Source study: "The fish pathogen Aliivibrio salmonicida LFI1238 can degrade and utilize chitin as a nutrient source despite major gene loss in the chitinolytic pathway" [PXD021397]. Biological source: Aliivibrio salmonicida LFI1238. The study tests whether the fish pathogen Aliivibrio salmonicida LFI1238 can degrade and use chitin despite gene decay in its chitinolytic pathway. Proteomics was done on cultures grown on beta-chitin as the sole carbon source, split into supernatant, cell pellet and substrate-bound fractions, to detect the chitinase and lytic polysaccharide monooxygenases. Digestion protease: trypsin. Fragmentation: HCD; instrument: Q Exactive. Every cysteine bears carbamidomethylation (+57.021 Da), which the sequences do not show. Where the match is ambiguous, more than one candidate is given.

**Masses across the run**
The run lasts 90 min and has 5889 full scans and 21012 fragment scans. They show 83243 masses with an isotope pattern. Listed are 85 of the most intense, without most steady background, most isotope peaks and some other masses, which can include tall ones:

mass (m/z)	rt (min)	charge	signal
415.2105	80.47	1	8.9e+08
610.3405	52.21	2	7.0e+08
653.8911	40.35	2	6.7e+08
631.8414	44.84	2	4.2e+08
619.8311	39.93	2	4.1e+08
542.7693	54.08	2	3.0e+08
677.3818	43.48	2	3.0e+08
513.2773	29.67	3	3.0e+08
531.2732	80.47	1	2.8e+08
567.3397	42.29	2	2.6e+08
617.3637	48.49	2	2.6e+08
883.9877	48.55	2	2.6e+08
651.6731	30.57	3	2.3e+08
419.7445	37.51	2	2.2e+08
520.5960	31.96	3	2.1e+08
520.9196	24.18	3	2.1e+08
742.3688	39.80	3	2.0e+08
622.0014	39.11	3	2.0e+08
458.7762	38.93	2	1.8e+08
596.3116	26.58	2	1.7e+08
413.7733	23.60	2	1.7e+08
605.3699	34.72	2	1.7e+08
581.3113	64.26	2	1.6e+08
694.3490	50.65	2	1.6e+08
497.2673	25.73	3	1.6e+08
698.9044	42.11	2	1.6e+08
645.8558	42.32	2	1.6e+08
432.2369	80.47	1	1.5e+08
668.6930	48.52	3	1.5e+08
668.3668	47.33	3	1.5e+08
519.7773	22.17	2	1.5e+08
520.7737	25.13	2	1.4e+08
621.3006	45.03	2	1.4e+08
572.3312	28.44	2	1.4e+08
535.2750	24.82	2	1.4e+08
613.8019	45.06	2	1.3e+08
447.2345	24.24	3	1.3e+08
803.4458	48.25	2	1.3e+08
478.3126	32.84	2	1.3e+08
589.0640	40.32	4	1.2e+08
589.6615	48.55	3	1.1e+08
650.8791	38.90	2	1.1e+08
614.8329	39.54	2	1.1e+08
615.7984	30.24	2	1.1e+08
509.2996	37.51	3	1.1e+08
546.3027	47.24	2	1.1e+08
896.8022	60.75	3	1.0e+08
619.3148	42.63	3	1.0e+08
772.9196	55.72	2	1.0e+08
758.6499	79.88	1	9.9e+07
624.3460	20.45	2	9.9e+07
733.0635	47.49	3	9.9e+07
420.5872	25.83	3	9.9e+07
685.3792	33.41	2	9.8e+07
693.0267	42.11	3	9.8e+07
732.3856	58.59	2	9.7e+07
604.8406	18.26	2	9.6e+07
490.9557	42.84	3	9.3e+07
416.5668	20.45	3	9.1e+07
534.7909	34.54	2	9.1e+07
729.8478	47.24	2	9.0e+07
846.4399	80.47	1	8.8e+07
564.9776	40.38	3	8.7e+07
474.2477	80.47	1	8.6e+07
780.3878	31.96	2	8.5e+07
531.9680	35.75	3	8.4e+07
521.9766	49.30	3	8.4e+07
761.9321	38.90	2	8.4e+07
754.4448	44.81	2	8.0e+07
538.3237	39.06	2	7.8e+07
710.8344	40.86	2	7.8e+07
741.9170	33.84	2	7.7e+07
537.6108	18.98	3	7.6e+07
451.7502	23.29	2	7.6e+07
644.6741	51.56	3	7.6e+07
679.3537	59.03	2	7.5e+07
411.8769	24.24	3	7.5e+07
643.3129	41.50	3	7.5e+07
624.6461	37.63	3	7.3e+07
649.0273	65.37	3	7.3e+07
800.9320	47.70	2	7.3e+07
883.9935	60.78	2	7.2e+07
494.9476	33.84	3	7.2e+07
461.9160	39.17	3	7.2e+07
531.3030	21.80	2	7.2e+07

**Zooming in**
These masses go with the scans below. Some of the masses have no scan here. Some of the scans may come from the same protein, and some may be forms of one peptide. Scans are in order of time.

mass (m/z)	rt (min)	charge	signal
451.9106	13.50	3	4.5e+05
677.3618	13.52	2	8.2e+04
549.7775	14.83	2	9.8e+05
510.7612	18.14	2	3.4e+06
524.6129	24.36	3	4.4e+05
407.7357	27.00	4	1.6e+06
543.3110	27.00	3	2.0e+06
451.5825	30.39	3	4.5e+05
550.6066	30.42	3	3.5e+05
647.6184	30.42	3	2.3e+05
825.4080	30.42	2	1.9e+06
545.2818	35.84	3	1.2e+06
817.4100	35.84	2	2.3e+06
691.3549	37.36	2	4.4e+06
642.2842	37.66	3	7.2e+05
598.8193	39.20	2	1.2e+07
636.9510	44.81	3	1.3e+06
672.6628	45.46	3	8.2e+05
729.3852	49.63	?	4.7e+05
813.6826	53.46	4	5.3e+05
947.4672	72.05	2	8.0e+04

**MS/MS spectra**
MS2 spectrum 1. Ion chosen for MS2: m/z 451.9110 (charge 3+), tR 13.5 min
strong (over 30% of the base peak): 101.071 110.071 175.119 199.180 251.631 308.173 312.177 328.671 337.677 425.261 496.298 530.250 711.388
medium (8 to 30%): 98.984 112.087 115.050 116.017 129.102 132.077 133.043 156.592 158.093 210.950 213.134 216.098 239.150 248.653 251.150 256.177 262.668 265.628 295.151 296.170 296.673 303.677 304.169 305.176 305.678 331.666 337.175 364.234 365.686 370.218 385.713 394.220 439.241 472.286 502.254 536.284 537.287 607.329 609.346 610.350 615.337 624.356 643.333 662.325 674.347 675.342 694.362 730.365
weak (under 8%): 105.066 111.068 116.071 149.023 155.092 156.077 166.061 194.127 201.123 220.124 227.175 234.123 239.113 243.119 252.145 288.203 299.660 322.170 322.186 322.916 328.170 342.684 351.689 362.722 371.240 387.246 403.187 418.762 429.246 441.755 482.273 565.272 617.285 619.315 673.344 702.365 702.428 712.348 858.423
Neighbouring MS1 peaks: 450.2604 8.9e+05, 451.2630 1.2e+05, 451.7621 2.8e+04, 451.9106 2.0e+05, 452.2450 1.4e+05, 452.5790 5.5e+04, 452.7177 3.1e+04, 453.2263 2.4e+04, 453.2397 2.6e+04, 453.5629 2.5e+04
Proposed peptide: VRNCLSQAIHR
Confidence in the match: near certain, 99%
Marked peaks: imm. Q 101.071, imm. H 110.071, imm. R-NH3 112.087, imm. C(cam) 133.043, y2^2 156.592, y1-NH3 158.093, y1 175.119, LS internal 201.123, y3^2 213.134, SQ internal 216.098, b2-NH3 239.150, y4^2 248.653, IH internal 251.150, b2 256.177, b4^2 265.628, y2-NH3 295.151, y5-NH3^2 304.169, y2 312.177, b5^2 322.170, AIH internal 322.186, b6^2 365.686, b3 370.218, y3 425.261, y4 496.298, a4 502.254, b4 530.250, y5-NH3 607.329, a5 615.337, y10-NH3^2 619.315, y5 624.356, b5 643.333, y6-NH3 694.362, y6 711.388, b6-H2O 712.348, b6 730.365, b7 858.423

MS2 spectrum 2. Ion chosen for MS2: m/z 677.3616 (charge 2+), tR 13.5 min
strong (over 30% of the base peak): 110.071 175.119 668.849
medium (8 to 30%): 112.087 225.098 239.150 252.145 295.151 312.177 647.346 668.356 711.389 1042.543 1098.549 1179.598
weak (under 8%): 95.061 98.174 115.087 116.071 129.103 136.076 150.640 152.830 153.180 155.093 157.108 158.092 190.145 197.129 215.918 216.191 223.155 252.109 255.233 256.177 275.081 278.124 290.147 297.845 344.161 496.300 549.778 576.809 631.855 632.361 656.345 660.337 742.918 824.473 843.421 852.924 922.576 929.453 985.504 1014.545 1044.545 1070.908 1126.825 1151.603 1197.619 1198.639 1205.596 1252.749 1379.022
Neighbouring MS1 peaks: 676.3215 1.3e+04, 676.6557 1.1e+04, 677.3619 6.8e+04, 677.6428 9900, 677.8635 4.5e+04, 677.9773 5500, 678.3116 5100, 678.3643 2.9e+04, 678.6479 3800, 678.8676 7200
The same neutral mass as scan 1, in a different charge state and at about the same time. The peaks in common include scan 1's b2, y1, y2, y4 and y6.
Proposed peptide: VRNCLSQAIHR
Confidence in the match: near certain, 99%
Marked peaks: imm. H 110.071, imm. R-NH3 112.087, y1-H2O 157.108, y1-NH3 158.092, y1 175.119, b2-NH3 239.150, b2 256.177, NC internal 275.081, y2-NH3 295.151, y2 312.177, y4 496.300, y9^2 549.778, parent-H2O^2 668.356, parent-NH3^2 668.849, y6 711.389, y7 824.473, b8 929.453, a9 1014.545, b9 1042.543, y9 1098.549, a10 1151.603, b10 1179.598

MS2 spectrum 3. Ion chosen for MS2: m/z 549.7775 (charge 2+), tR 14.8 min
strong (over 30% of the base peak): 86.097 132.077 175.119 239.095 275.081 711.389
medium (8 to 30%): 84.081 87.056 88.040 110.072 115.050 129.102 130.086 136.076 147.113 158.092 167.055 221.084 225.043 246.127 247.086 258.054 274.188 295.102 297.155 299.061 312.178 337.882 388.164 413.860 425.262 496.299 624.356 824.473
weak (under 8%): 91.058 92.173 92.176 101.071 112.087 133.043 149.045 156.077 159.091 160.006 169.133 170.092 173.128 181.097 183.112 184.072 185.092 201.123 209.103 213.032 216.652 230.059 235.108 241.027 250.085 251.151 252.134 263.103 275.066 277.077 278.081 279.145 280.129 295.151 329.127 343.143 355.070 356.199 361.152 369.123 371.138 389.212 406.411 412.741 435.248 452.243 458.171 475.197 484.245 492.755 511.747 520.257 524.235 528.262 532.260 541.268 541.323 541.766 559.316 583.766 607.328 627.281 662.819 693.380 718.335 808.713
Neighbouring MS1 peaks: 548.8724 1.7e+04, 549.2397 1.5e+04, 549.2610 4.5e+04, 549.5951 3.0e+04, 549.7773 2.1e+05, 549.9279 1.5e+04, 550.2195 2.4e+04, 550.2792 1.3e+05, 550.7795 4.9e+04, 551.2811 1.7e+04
Compared with scan 2, this peptide measures about 255.17 Da lighter. The peaks in common include that scan's y1, y2, y4, y6 and y7.
Proposed peptide: NCLSQAIHR
Confidence in the match: near certain, 99%
Marked peaks: imm. L/I 86.097, a1 87.056, imm. Q 101.071, imm. H 110.072, imm. R-NH3 112.087, imm. C(cam) 133.043, y1-NH3 158.092, LS-CO internal 173.128, y1 175.119, LS-H2O internal 183.112, LS internal 201.123, a2 247.086, IH internal 251.151, b2-NH3 258.054, b2 275.081, y2-NH3 295.151, y2 312.178, CLS-H2O internal 343.143, y6^2 356.199, CLS internal 361.152, b3-NH3 371.138, b3 388.164, y7^2 412.741, y3 425.262, b4-NH3 458.171, b4 475.197, y8-NH3^2 484.245, y8^2 492.755, y4 496.299, parent-NH3^2 541.268, parent-NH3^2 iso1 541.766, y5-NH3 607.328, y5 624.356, y6-H2O 693.380, y6 711.389, y7 824.473

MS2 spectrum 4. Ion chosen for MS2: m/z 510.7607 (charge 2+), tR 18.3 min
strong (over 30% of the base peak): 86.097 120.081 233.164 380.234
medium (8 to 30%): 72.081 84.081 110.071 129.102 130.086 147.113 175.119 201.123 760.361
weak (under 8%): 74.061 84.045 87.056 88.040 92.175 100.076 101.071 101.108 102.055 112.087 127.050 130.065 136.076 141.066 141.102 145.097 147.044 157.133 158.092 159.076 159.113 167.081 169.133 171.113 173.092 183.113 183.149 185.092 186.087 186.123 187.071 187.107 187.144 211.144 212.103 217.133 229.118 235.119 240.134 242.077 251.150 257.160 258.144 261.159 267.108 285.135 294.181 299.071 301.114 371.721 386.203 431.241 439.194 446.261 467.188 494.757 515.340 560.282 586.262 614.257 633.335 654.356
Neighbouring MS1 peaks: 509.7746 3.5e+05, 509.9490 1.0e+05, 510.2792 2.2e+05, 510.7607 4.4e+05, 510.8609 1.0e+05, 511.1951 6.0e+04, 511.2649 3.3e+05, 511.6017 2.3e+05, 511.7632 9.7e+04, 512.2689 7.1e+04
Proposed peptide: FLAEEHFK
Confidence in the match: near certain, 99%
Marked peaks: imm. E-H2O 84.045, imm. K-NH3 84.081, imm. L/I 86.097, imm. K 101.108, imm. E 102.055, imm. H 110.071, imm. F 120.081, y1-H2O 129.102, y1-NH3 130.086, y1 147.113, a2 233.164, b2 261.159, EH internal 267.108, HF internal 285.135, y2 294.181, y3 431.241, AEEH internal 467.188, y4 560.282, y6 760.361

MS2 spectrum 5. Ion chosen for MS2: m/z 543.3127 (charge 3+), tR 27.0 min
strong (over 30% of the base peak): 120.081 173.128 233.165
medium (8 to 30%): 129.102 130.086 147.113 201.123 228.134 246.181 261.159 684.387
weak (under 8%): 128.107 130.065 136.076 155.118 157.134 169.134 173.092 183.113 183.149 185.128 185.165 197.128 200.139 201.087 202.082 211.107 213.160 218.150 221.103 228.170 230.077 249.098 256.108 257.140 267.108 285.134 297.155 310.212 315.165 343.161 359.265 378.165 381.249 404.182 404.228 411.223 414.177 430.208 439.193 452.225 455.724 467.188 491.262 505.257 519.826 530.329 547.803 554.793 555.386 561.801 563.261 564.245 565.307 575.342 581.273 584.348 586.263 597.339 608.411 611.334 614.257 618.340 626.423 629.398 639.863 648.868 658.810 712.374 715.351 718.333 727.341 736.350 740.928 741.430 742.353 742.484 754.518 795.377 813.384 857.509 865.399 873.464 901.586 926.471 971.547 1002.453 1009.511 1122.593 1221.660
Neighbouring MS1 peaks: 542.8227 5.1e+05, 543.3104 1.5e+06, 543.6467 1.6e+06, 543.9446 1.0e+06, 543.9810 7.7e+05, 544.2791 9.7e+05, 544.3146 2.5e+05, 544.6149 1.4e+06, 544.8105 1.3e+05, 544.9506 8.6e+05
Relative to scan 4, this peptide measures about 607.41 Da heavier. Shared peaks include that scan's b2 and y1. Shifted by that mass: that scan's y2 to 901.586 (y8 here).
Proposed peptide: FLAEEHFKAPVIVK
Confidence in the match: near certain, 99%
Marked peaks: imm. F 120.081, y1-H2O 129.102, y1-NH3 130.086, y1 147.113, LA-CO internal 157.134, PV-CO internal 169.134, AE-CO internal 173.092, LA internal 185.128, VI-CO internal 185.165, PV internal 197.128, KA internal 200.139, AE internal 201.087, VI internal 213.160, y2-H2O 228.170, a2 233.165, y2 246.181, EH-H2O internal 249.098, HF-CO internal 257.140, b2 261.159, EH internal 267.108, HF internal 285.134, PVI internal 310.212, y3 359.265, APVI internal 381.249, EHF internal 414.177, AEEH internal 467.188, y9^2 519.826, y5 555.386, y10-H2O^2 575.342, y10^2 584.348, y6 626.423, y11-H2O^2 639.863, y11^2 648.868, y12^2 684.387, b6 727.341, y13^2 740.928, y13^2 iso1 741.430, y7 754.518, y8 901.586
Likely interfering peptide: LNDIVALQAK, 2+, precursor 542.82. Ions: y2 218.150, b2 228.134, b3 343.161, y5 530.329, y6 629.398, y7 742.484, y8 857.509, y9 971.547

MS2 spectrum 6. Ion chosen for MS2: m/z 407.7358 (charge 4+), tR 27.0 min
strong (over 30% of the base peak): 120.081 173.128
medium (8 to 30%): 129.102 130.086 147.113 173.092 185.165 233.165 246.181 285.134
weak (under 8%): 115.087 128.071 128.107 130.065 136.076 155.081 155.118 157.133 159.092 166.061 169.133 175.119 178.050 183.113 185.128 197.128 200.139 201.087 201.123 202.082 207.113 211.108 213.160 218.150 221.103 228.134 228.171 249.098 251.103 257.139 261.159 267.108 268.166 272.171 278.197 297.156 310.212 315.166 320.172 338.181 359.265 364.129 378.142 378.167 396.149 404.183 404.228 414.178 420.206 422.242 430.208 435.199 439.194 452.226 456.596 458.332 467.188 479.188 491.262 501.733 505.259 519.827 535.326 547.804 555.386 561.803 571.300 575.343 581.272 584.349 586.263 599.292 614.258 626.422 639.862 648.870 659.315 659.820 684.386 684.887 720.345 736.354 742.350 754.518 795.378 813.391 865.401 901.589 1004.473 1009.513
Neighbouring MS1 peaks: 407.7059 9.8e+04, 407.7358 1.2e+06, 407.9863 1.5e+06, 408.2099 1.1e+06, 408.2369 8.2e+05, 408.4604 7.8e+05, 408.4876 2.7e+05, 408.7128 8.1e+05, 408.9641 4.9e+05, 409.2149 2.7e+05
The same neutral mass as scan 5, in a different charge state and at about the same time. Recurring here: scan 5's y5, y6, y7, y8, y9^2, y10^2, y11^2 and y12^2.
Proposed peptide: FLAEEHFKAPVIVK
Confidence in the match: near certain, 99%
Marked peaks: imm. F 120.081, y1-H2O 129.102, y1-NH3 130.086, y1 147.113, LA-CO internal 157.133, PV-CO internal 169.133, AE-CO internal 173.092, LA internal 185.128, VI-CO internal 185.165, PV internal 197.128, KA internal 200.139, AE internal 201.087, VI internal 213.160, y2-H2O 228.171, a2 233.165, y2 246.181, EH-H2O internal 249.098, HF-CO internal 257.139, b2 261.159, EH internal 267.108, APV internal 268.166, y5^2 278.197, HF internal 285.134, PVI internal 310.212, y3 359.265, EEH-H2O internal 378.142, EEH internal 396.149, EHF internal 414.178, y12^3 456.596, y4 458.332, AEEH internal 467.188, y9^2 519.827, y5 555.386, y10-H2O^2 575.343, y10^2 584.349, y6 626.422, y11-H2O^2 639.862, y11^2 648.870, y12^2 684.386, y12^2 iso1 684.887, y7 754.518, y8 901.589

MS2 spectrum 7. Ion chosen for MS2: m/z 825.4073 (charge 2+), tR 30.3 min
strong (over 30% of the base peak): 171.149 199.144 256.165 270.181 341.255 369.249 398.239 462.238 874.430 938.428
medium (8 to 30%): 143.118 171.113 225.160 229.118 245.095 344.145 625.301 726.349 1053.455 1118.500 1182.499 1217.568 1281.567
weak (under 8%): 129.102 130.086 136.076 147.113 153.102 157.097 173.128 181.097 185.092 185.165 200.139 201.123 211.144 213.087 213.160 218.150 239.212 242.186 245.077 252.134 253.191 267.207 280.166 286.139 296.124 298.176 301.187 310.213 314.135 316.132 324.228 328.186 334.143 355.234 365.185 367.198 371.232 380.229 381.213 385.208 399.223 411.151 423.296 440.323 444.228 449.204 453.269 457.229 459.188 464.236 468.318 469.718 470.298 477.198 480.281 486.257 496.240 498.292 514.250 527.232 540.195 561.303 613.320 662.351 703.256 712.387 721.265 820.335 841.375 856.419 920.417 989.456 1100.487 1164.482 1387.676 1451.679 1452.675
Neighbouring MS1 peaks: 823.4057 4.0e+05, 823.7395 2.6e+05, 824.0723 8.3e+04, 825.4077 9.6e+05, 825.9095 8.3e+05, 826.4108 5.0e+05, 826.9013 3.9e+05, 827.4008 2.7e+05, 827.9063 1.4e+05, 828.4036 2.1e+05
Proposed peptide: VVGLVEDPDTYPM(+15.99)AK
Confidence in the match: near certain, 99%
Marked peaks: y1-H2O 129.102, y1-NH3 130.086, imm. Y 136.076, GL-CO internal 143.118, y1 147.113, VG internal 157.097, GL internal 171.113, a2 171.149, DP-CO internal 185.092, LV-CO internal 185.165, b2 199.144, y2-H2O 200.139, y2-NH3 201.123, DP internal 213.087, LV internal 213.160, y2 218.150, VE internal 229.118, ED internal 245.077, PM(+15.99) internal 245.095, b3 256.165, VGL internal 270.181, PDT-H2O internal 296.124, y3-CH4SO 301.187, PDT internal 314.135, PM(+15.99)A internal 316.132, a4 341.255, VED internal 344.145, y3 365.185, b4 369.249, y4-CH4SO 398.239, GLVE internal 399.223, a5 440.323, y4-H2O 444.228, LVED internal 457.229, y4 462.238, b5 468.318, y8^2 469.718, PDTY internal 477.198, y9^2 527.232, y5-CH4SO 561.303, y5 625.301, y6-CH4SO 662.351, b7 712.387, y6 726.349, y7 841.375, y8-CH4SO 874.430, y8-H2O 920.417, y8 938.428, y9-CH4SO 989.456, y9 1053.455, y10-CH4SO 1118.500, y10-H2O 1164.482, y10 1182.499, y11-CH4SO 1217.568, y11 1281.567, y13-CH4SO 1387.676, y13 1451.679, y13 iso1 1452.675

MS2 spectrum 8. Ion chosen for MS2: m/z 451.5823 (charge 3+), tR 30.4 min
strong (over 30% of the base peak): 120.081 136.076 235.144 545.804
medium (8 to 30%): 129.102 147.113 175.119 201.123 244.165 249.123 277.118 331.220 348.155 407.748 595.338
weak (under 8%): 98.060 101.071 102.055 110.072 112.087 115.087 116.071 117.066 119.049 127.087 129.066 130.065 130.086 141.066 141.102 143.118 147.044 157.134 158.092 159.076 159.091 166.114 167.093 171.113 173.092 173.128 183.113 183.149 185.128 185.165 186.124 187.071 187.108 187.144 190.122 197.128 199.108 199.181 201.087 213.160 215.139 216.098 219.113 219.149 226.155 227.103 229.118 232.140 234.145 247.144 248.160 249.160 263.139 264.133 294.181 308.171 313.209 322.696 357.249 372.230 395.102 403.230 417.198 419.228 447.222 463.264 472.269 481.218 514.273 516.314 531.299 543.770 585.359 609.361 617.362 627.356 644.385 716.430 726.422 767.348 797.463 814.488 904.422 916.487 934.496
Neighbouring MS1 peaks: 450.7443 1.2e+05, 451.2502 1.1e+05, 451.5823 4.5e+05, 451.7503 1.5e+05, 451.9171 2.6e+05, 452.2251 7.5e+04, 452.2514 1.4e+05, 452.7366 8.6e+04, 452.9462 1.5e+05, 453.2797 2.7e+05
Proposed peptide: YVFEAVLAERR
Confidence in the match: near certain, 99%
Marked peaks: imm. E 102.055, imm. R-NH3 112.087, imm. F 120.081, imm. Y 136.076, AV-CO internal 143.118, LA-CO internal 157.134, y1-NH3 158.092, y2^2 166.114, AV internal 171.113, EA-CO internal 173.092, y1 175.119, LA internal 185.128, VL-CO internal 185.165, EA internal 201.087, VL internal 213.160, VF-CO internal 219.149, a2 235.144, VF internal 247.144, FE-CO internal 249.123, b2 263.139, FE internal 277.118, y2-H2O 313.209, y5^2 322.696, y2 331.220, FEA internal 348.155, y6^2 372.230, y7^2 407.748, VFEA internal 447.222, y8-H2O^2 463.264, y8^2 472.269, y4-NH3 514.273, y4 531.299, y9^2 545.804, y10^2 595.338, y5-NH3 627.356, y5 644.385, y6-NH3 726.422, y7-NH3 797.463, y7 814.488

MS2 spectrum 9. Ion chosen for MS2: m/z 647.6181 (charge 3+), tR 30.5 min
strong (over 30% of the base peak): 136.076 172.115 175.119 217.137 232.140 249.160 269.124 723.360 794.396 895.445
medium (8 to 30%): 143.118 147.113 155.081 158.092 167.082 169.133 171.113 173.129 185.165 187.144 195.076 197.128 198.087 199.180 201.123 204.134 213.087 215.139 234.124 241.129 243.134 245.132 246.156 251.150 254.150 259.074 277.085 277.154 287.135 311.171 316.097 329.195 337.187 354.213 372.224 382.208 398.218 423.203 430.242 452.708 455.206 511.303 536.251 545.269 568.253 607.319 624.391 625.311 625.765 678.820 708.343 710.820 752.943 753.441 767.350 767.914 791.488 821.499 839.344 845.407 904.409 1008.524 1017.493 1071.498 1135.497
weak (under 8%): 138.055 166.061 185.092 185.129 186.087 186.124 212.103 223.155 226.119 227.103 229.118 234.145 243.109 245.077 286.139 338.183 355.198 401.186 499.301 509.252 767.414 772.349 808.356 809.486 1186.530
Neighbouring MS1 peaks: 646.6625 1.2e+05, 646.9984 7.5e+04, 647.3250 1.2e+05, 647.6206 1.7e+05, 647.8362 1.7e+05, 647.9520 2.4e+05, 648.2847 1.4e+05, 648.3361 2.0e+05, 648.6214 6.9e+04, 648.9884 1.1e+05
Proposed peptide: MIEM(+15.99)GIDPEHM(+15.99)TWYR
Confidence in the match: near certain, 98%
Marked peaks: imm. Y 136.076, y1-NH3 158.092, y1 175.119, a2 217.137, b2 245.132, GID internal 286.139, y2 338.183, y6-CH4SO^2 423.203, y6^2 455.206, y8-CH4SO^2 536.251, y8^2 568.253, y4 625.311, y9^2 625.765, y11-CH4SO^2 678.820, y5-CH4SO 708.343, y11^2 710.820, y5 772.349, y6-CH4SO 845.407, y8-CH4SO 1071.498, y8 1135.497, y9-CH4SO 1186.530
Likely interfering peptide: AGGTITAGCFLAR, 2+, precursor 647.83. Ions: b3 186.087, y2 246.156, b4 287.135, y6 723.360, y7 794.396, y8 895.445, y9 1008.524

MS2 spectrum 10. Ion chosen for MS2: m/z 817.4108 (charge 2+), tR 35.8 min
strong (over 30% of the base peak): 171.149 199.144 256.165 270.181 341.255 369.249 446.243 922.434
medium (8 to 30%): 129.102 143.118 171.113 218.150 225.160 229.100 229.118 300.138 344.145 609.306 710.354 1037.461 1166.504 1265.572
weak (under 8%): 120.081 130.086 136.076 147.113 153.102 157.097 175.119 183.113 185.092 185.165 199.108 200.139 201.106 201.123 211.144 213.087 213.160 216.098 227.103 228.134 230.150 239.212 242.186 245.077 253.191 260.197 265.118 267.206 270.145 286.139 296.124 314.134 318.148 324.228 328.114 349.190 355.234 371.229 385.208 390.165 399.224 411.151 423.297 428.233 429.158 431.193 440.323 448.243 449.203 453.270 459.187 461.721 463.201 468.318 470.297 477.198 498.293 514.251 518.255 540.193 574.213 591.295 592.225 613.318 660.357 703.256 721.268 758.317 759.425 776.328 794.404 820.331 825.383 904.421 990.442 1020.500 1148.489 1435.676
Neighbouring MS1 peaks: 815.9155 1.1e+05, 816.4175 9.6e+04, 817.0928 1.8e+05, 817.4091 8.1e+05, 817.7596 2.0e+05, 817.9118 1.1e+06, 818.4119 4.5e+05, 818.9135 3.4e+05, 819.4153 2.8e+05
Against scan 7, the neutral mass is about 15.99 Da lighter. Recurring here: scan 7's b2, b3, b4, b5, y1 and y2. Shifted by that mass: that scan's y3 to 349.190, y4 to 446.243, y5 to 609.306, y6 to 710.354, y7 to 825.383.
Proposed peptide: VVGLVEDPDTYPMAK
Confidence in the match: near certain, 99%
Marked peaks: y1-H2O 129.102, y1-NH3 130.086, imm. Y 136.076, GL-CO internal 143.118, y1 147.113, VG internal 157.097, GL internal 171.113, a2 171.149, DP-CO internal 185.092, LV-CO internal 185.165, b2 199.144, y2-H2O 200.139, PM-CO internal 201.106, y2-NH3 201.123, DP internal 213.087, LV internal 213.160, y2 218.150, PM internal 229.100, VE internal 229.118, ED internal 245.077, b3 256.165, TY internal 265.118, VGL internal 270.181, PDT-H2O internal 296.124, PMA internal 300.138, PDT internal 314.134, DPD internal 328.114, a4 341.255, VED internal 344.145, y3 349.190, b4 369.249, GLVE internal 399.224, y4-H2O 428.233, DPDT internal 429.158, a5 440.323, y4 446.243, y8^2 461.721, YPMA internal 463.201, b5 468.318, PDTY internal 477.198, y5 609.306, y6 710.354, y7 825.383, y8-H2O 904.421, y8 922.434, y9 1037.461, y10-H2O 1148.489, y10 1166.504, y11 1265.572, y13 1435.676

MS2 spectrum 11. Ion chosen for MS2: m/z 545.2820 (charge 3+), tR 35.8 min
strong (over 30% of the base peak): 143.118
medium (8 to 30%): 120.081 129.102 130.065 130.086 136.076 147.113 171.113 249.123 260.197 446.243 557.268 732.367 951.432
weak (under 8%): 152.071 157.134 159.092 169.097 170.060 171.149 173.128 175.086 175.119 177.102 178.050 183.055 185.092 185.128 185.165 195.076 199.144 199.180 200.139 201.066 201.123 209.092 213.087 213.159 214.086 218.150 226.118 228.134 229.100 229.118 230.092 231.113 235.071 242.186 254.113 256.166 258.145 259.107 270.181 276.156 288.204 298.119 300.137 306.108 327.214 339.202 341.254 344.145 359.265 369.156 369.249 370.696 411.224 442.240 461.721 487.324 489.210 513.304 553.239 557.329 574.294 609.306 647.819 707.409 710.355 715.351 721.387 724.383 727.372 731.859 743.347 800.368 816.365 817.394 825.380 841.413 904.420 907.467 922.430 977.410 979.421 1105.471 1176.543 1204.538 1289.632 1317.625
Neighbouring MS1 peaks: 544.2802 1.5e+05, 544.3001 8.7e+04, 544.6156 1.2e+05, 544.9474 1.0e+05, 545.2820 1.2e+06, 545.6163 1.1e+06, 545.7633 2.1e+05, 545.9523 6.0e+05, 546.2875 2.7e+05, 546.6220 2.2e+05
The same neutral mass as scan 10, in a different charge state and at about the same time. The peaks in common include that scan's y1, y2, y4, y5, y6, y7, y8 and y8^2.
Proposed peptide: VVGLVEDPDTYPMAK
Confidence in the match: very likely, 90%
Marked peaks: y1-H2O 129.102, y1-NH3 130.086, imm. Y 136.076, y1 147.113, a2 171.149, b2 199.144, y2-H2O 200.139, y2-NH3 201.123, y2 218.150, b3 256.166, a4 341.254, b4 369.249, y4 446.243, y8^2 461.721, y5 609.306, y6 710.355, y7 825.380, y8-H2O 904.420, y8 922.430

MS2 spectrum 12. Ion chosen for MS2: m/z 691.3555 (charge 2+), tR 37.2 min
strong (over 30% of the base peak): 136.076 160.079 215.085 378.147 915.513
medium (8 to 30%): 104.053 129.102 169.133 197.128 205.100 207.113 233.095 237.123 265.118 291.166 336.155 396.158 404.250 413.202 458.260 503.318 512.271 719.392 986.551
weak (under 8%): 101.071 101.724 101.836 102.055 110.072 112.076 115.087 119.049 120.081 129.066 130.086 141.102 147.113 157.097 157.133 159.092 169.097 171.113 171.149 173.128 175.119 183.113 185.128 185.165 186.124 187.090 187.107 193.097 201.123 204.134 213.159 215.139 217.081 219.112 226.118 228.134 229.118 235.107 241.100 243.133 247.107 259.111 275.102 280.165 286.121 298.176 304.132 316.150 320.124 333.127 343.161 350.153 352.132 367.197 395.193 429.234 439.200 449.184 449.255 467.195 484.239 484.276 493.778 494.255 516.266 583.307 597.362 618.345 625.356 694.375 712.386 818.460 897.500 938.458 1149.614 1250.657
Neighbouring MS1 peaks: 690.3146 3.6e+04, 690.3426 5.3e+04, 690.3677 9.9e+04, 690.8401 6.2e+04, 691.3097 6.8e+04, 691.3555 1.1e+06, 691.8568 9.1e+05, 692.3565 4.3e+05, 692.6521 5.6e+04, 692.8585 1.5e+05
Proposed peptide: MTYAPVTDVLSGK
Confidence in the match: near certain, 99%
Marked peaks: imm. M 104.053, y1-H2O 129.102, y1-NH3 130.086, imm. Y 136.076, AP-CO internal 141.102, y1 147.113, AP internal 169.097, PV-CO internal 169.133, VT-CO internal 173.128, VT-H2O internal 183.113, VL-CO internal 185.165, y2-H2O 186.124, y2-NH3 187.107, PV internal 197.128, VT internal 201.123, y2 204.134, a2 205.100, YA-CO internal 207.113, VL internal 213.159, b2-H2O 215.085, TD internal 217.081, b2 233.095, YA internal 235.107, TY-CO internal 237.123, TY-H2O internal 247.107, TY internal 265.118, PVT-H2O internal 280.165, y3 291.166, PVT internal 298.176, VTD internal 316.150, TYA internal 336.155, b3-H2O 378.147, b3 396.158, y4 404.250, PVTD internal 413.202, TDVL internal 429.234, a4 439.200, b4-H2O 449.184, y9-H2O^2 449.255, y9^2 458.260, b4 467.195, y10^2 493.778, y5 503.318, PVTDV internal 512.271, y6 618.345, PVTDVL internal 625.356, y7 719.392, y8 818.460, y9-H2O 897.500, y9 915.513, y10 986.551, y11 1149.614, y12 1250.657

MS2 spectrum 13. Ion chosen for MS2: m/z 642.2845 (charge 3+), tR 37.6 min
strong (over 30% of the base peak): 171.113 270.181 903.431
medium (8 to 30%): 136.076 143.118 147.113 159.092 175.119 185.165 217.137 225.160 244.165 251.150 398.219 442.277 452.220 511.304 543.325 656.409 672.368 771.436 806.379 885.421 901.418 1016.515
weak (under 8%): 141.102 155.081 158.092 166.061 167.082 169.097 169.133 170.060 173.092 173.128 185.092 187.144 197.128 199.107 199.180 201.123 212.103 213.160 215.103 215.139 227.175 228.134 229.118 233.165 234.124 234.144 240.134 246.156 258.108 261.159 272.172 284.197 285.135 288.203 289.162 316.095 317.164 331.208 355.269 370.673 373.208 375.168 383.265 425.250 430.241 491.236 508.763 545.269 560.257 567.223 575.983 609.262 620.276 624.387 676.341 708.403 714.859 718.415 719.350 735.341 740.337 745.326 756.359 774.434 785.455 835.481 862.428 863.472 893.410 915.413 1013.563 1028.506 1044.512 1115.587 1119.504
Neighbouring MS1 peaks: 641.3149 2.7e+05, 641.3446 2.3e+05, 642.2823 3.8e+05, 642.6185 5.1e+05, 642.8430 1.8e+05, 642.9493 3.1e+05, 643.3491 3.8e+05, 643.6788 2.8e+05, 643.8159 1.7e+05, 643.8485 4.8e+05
Relative to scan 9, this peptide measures about 16.00 Da lighter. The peaks in common include that scan's y1. Shifted by that mass, divided by the ion's charge: scan 9's y5 to 756.359, y8 to 1119.504, y8^2 to 560.257.
Proposed peptide: MIEM(+15.99)GIDPEHMTWYR
Confidence in the match: likely, 75%
Alternative assignments: M(+15.99)IEMGIDPEHMTWYR, long shot, 15%
The fragments leave the site open.
Marked peaks (first sequence): imm. Y 136.076, y1-NH3 158.092, imm. W 159.092, y1 175.119, a2 217.137, y8^2 560.257, y9-NH3^2 609.262, y5 756.359, y6 893.410, y8 1119.504

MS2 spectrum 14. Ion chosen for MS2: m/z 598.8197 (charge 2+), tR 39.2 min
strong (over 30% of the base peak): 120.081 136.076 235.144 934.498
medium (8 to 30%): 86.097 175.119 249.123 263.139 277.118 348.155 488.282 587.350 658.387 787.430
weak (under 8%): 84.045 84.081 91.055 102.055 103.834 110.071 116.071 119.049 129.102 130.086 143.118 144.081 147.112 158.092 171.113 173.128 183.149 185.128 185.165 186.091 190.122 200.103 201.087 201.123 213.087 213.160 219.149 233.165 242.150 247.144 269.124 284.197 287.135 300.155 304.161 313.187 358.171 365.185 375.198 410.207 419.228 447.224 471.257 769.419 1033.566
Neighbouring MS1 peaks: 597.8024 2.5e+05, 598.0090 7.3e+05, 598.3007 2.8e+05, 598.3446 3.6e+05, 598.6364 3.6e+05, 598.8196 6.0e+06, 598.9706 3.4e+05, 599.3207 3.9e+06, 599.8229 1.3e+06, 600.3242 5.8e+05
Relative to scan 8, this peptide measures about 156.10 Da lighter. Recurring here: scan 8's b2 and y1. Shifted by that mass: scan 8's y4 to 375.198 (y3 here), y5 to 488.282 (y4 here), y7 to 658.387 (y6 here).
Proposed peptide: YVFEAVLAER
Confidence in the match: near certain, 99%
Marked peaks: imm. E-H2O 84.045, imm. L/I 86.097, imm. E 102.055, imm. F 120.081, imm. Y 136.076, AV-CO internal 143.118, y1-NH3 158.092, AV internal 171.113, y1 175.119, LA internal 185.128, VL-CO internal 185.165, EA internal 201.087, VL internal 213.160, VF-CO internal 219.149, a2 235.144, VF internal 247.144, FE-CO internal 249.123, b2 263.139, FE internal 277.118, AVL internal 284.197, y2-NH3 287.135, EAV internal 300.155, y2 304.161, FEA internal 348.155, y3-NH3 358.171, y3 375.198, b3 410.207, VFEA internal 447.224, y4-NH3 471.257, y4 488.282, y5 587.350, y6 658.387, y7-H2O 769.419, y7 787.430, y8 934.498, y9 1033.566

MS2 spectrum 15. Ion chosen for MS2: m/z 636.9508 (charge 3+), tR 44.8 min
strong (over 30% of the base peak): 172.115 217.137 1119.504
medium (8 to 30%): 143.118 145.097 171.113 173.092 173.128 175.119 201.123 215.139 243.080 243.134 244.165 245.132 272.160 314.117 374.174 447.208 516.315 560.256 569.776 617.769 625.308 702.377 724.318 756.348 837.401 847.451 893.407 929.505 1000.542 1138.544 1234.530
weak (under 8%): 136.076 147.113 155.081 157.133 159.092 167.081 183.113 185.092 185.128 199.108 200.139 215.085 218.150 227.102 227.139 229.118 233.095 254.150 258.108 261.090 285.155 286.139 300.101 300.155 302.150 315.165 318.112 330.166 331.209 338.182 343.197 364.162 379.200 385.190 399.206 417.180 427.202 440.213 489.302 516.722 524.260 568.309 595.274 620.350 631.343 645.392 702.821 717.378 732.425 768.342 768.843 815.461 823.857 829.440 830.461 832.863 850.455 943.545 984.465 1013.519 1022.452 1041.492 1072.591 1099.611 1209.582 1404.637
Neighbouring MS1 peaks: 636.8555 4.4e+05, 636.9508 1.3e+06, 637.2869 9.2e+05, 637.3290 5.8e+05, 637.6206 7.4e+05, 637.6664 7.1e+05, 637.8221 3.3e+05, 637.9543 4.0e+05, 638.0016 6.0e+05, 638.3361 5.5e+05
Against scan 9, this peptide measures about 32.00 Da lighter. The peaks in common include that scan's b2, y1, y2 and y4.
Proposed peptide: MIEMGIDPEHMTWYR
Confidence in the match: near certain, 99%
Marked peaks: imm. Y 136.076, imm. W 159.092, y1 175.119, a2 217.137, b2 245.132, GID internal 286.139, EMG-H2O internal 300.101, EMG internal 318.112, y2 338.182, PEH internal 364.162, b3 374.174, MGID internal 417.180, y6^2 447.208, y3 524.260, y8^2 560.256, y9^2 617.769, y4 625.308, y11^2 702.821, y5 756.348, y12^2 768.342, y12^2 iso1 768.843, y13-H2O^2 823.857, y13^2 832.863, y6 893.407, y7 1022.452, y8 1119.504, y9 1234.530, y11 1404.637
Likely interfering peptide: TAVANIADLLDR, 2+, precursor 636.35. Ions: b2 173.092, b3 272.160, b4 343.197, y4 516.315, y5 631.343, y6 702.377, y7 815.461, y8 929.505, y9 1000.542, y10 1099.611

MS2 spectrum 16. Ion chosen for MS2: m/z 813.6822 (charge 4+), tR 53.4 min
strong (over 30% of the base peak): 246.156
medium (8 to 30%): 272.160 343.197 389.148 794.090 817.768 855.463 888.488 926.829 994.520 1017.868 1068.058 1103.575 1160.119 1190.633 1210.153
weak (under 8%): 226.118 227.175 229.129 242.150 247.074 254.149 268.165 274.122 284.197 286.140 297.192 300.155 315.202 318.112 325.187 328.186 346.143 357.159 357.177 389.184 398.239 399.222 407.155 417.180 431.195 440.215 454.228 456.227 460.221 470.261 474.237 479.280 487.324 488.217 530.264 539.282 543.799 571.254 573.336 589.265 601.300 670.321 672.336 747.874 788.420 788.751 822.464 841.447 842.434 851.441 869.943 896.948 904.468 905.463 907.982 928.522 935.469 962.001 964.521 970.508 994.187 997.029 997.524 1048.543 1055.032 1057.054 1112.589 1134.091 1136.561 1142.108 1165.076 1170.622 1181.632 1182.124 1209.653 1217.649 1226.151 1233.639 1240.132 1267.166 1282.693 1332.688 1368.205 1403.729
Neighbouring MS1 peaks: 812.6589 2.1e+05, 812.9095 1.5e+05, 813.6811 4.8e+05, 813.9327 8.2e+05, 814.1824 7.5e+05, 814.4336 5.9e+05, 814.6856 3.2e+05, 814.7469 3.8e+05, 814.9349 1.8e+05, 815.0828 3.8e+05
Proposed peptide: TVAAMDVLAPGIGEIIGGSQREERLDVLDAR
Confidence in the match: near certain, 99%
Marked peaks: APG internal 226.118, II internal 227.175, y2-NH3 229.129, VAA internal 242.150, y2 246.156, MD internal 247.074, b3-H2O 254.149, PGI internal 268.165, b3 272.160, AAM internal 274.122, VLA internal 284.197, IGE internal 300.155, a4 315.202, AMD internal 318.112, b4-H2O 325.187, DVL internal 328.186, b4 343.197, MDV internal 346.143, GIGE internal 357.177, AAMD internal 389.148, DVLA internal 399.222, AMDV internal 417.180, PGIGE internal 454.228, b5-H2O 456.227, b5 474.237, y8^2 479.280, y9^2 543.799, b6-H2O 571.254, y5 573.336, b6 589.265, b7-H2O 670.321, y30^4 788.420, y22^3 794.090, b24^3 817.768, y15-NH3^2 842.434, b25^3 855.463, y25^3 888.488, b27^3 926.829, b28^3 964.521, y27^3 970.508, y28^3 994.187, y28^3 iso1 994.520, y29^3 1017.868, y19-NH3^2 1048.543, y19^2 1057.054, y21^2 1142.108, y22-H2O^2 1181.632, y22-NH3^2 1182.124, y22^2 1190.633, y23-NH3^2 1217.649, b24^2 1226.151, b25^2 1282.693

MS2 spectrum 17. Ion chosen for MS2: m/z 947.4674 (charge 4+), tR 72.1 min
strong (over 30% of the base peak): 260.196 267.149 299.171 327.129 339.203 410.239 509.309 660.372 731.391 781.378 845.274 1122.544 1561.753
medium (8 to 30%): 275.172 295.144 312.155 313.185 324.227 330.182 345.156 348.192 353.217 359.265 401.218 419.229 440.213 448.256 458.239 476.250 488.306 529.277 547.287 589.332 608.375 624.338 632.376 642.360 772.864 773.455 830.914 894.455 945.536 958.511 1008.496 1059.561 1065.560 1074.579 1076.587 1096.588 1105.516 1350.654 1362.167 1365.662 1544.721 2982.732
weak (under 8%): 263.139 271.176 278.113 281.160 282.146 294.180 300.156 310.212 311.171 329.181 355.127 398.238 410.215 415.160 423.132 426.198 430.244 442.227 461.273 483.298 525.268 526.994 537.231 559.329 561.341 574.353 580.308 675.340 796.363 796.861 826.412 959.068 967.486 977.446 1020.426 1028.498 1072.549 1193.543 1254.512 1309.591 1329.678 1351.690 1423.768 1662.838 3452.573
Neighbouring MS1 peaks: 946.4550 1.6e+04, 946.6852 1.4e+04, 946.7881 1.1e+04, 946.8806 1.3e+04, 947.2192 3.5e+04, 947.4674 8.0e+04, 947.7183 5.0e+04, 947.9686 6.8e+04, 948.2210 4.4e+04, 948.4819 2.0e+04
Proposed peptide: AGISFLAIYDGSCFDPIQAVVPNDLNNYNEEVLK selected as M+1
Confidence in the match: very likely, 90%
Marked peaks: y2 260.196, QAV internal 299.171, b4-H2O 311.171, IQA internal 313.185, PND internal 327.129, b4 329.181, ISF-H2O internal 330.182, PIQ internal 339.203, ISF internal 348.192, y3 359.265, QAVV internal 398.238, PIQA internal 410.239, SFLA internal 419.229, CFD internal 423.132, VPND internal 426.198, PNDL internal 440.213, a5 448.256, b5-H2O 458.239, ISFL internal 461.273, b5 476.250, y4 488.306, PIQAV internal 509.309, a6 561.341, b6 589.332, PIQAVV internal 608.375, a7 632.376, b7-H2O 642.360, b7 660.372, y6 731.391, y13-NH3^2 772.864, b8 773.455, y13^2 781.378, y14^2 830.914, y7 894.455, y8 1008.496, y9-NH3 1105.516, y9 1122.544, y11 1350.654, y13-NH3 1544.721, y13 1561.753

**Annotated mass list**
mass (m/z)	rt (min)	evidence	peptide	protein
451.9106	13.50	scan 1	VRNCLSQAIHR	asnS
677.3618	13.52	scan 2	VRNCLSQAIHR	asnS
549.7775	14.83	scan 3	NCLSQAIHR	asnS
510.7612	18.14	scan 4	FLAEEHFK	asnS
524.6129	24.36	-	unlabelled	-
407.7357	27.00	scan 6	FLAEEHFKAPVIVK	asnS
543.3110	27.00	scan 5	FLAEEHFKAPVIVK	asnS
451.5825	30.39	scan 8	YVFEAVLAERR	asnS
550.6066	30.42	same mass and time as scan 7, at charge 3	VVGLVEDPDTYPM(+15.99)AK	asnS
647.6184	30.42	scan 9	MIEM(+15.99)GIDPEHM(+15.99)TWYR	asnS
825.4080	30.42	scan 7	VVGLVEDPDTYPM(+15.99)AK	asnS
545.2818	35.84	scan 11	VVGLVEDPDTYPMAK	asnS
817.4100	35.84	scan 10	VVGLVEDPDTYPMAK	asnS
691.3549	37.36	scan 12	MTYAPVTDVLSGK	asnS
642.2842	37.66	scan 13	MIEM(+15.99)GIDPEHMTWYR (site uncertain)	asnS
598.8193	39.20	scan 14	YVFEAVLAER	asnS
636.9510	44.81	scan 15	MIEMGIDPEHMTWYR	asnS
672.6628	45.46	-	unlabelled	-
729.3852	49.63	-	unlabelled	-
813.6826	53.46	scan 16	TVAAMDVLAPGIGEIIGGSQREERLDVLDAR	asnS
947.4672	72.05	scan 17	AGISFLAIYDGSCFDPIQAVVPNDLNNYNEEVLK selected as M+1	asnS

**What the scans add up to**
- Scans 1, 2, 3, 4, 5, 6, 7, 8, 9, 10, 11, 12, 13, 14, 15, 16 and 17: 11 peptides of Asparagine--tRNA ligase (asnS, B6EKD0). These scans cover residues 1-13, 34-67, 99-113, 140-150, 272-282, 344-357 and 376-421 of its 466 residues.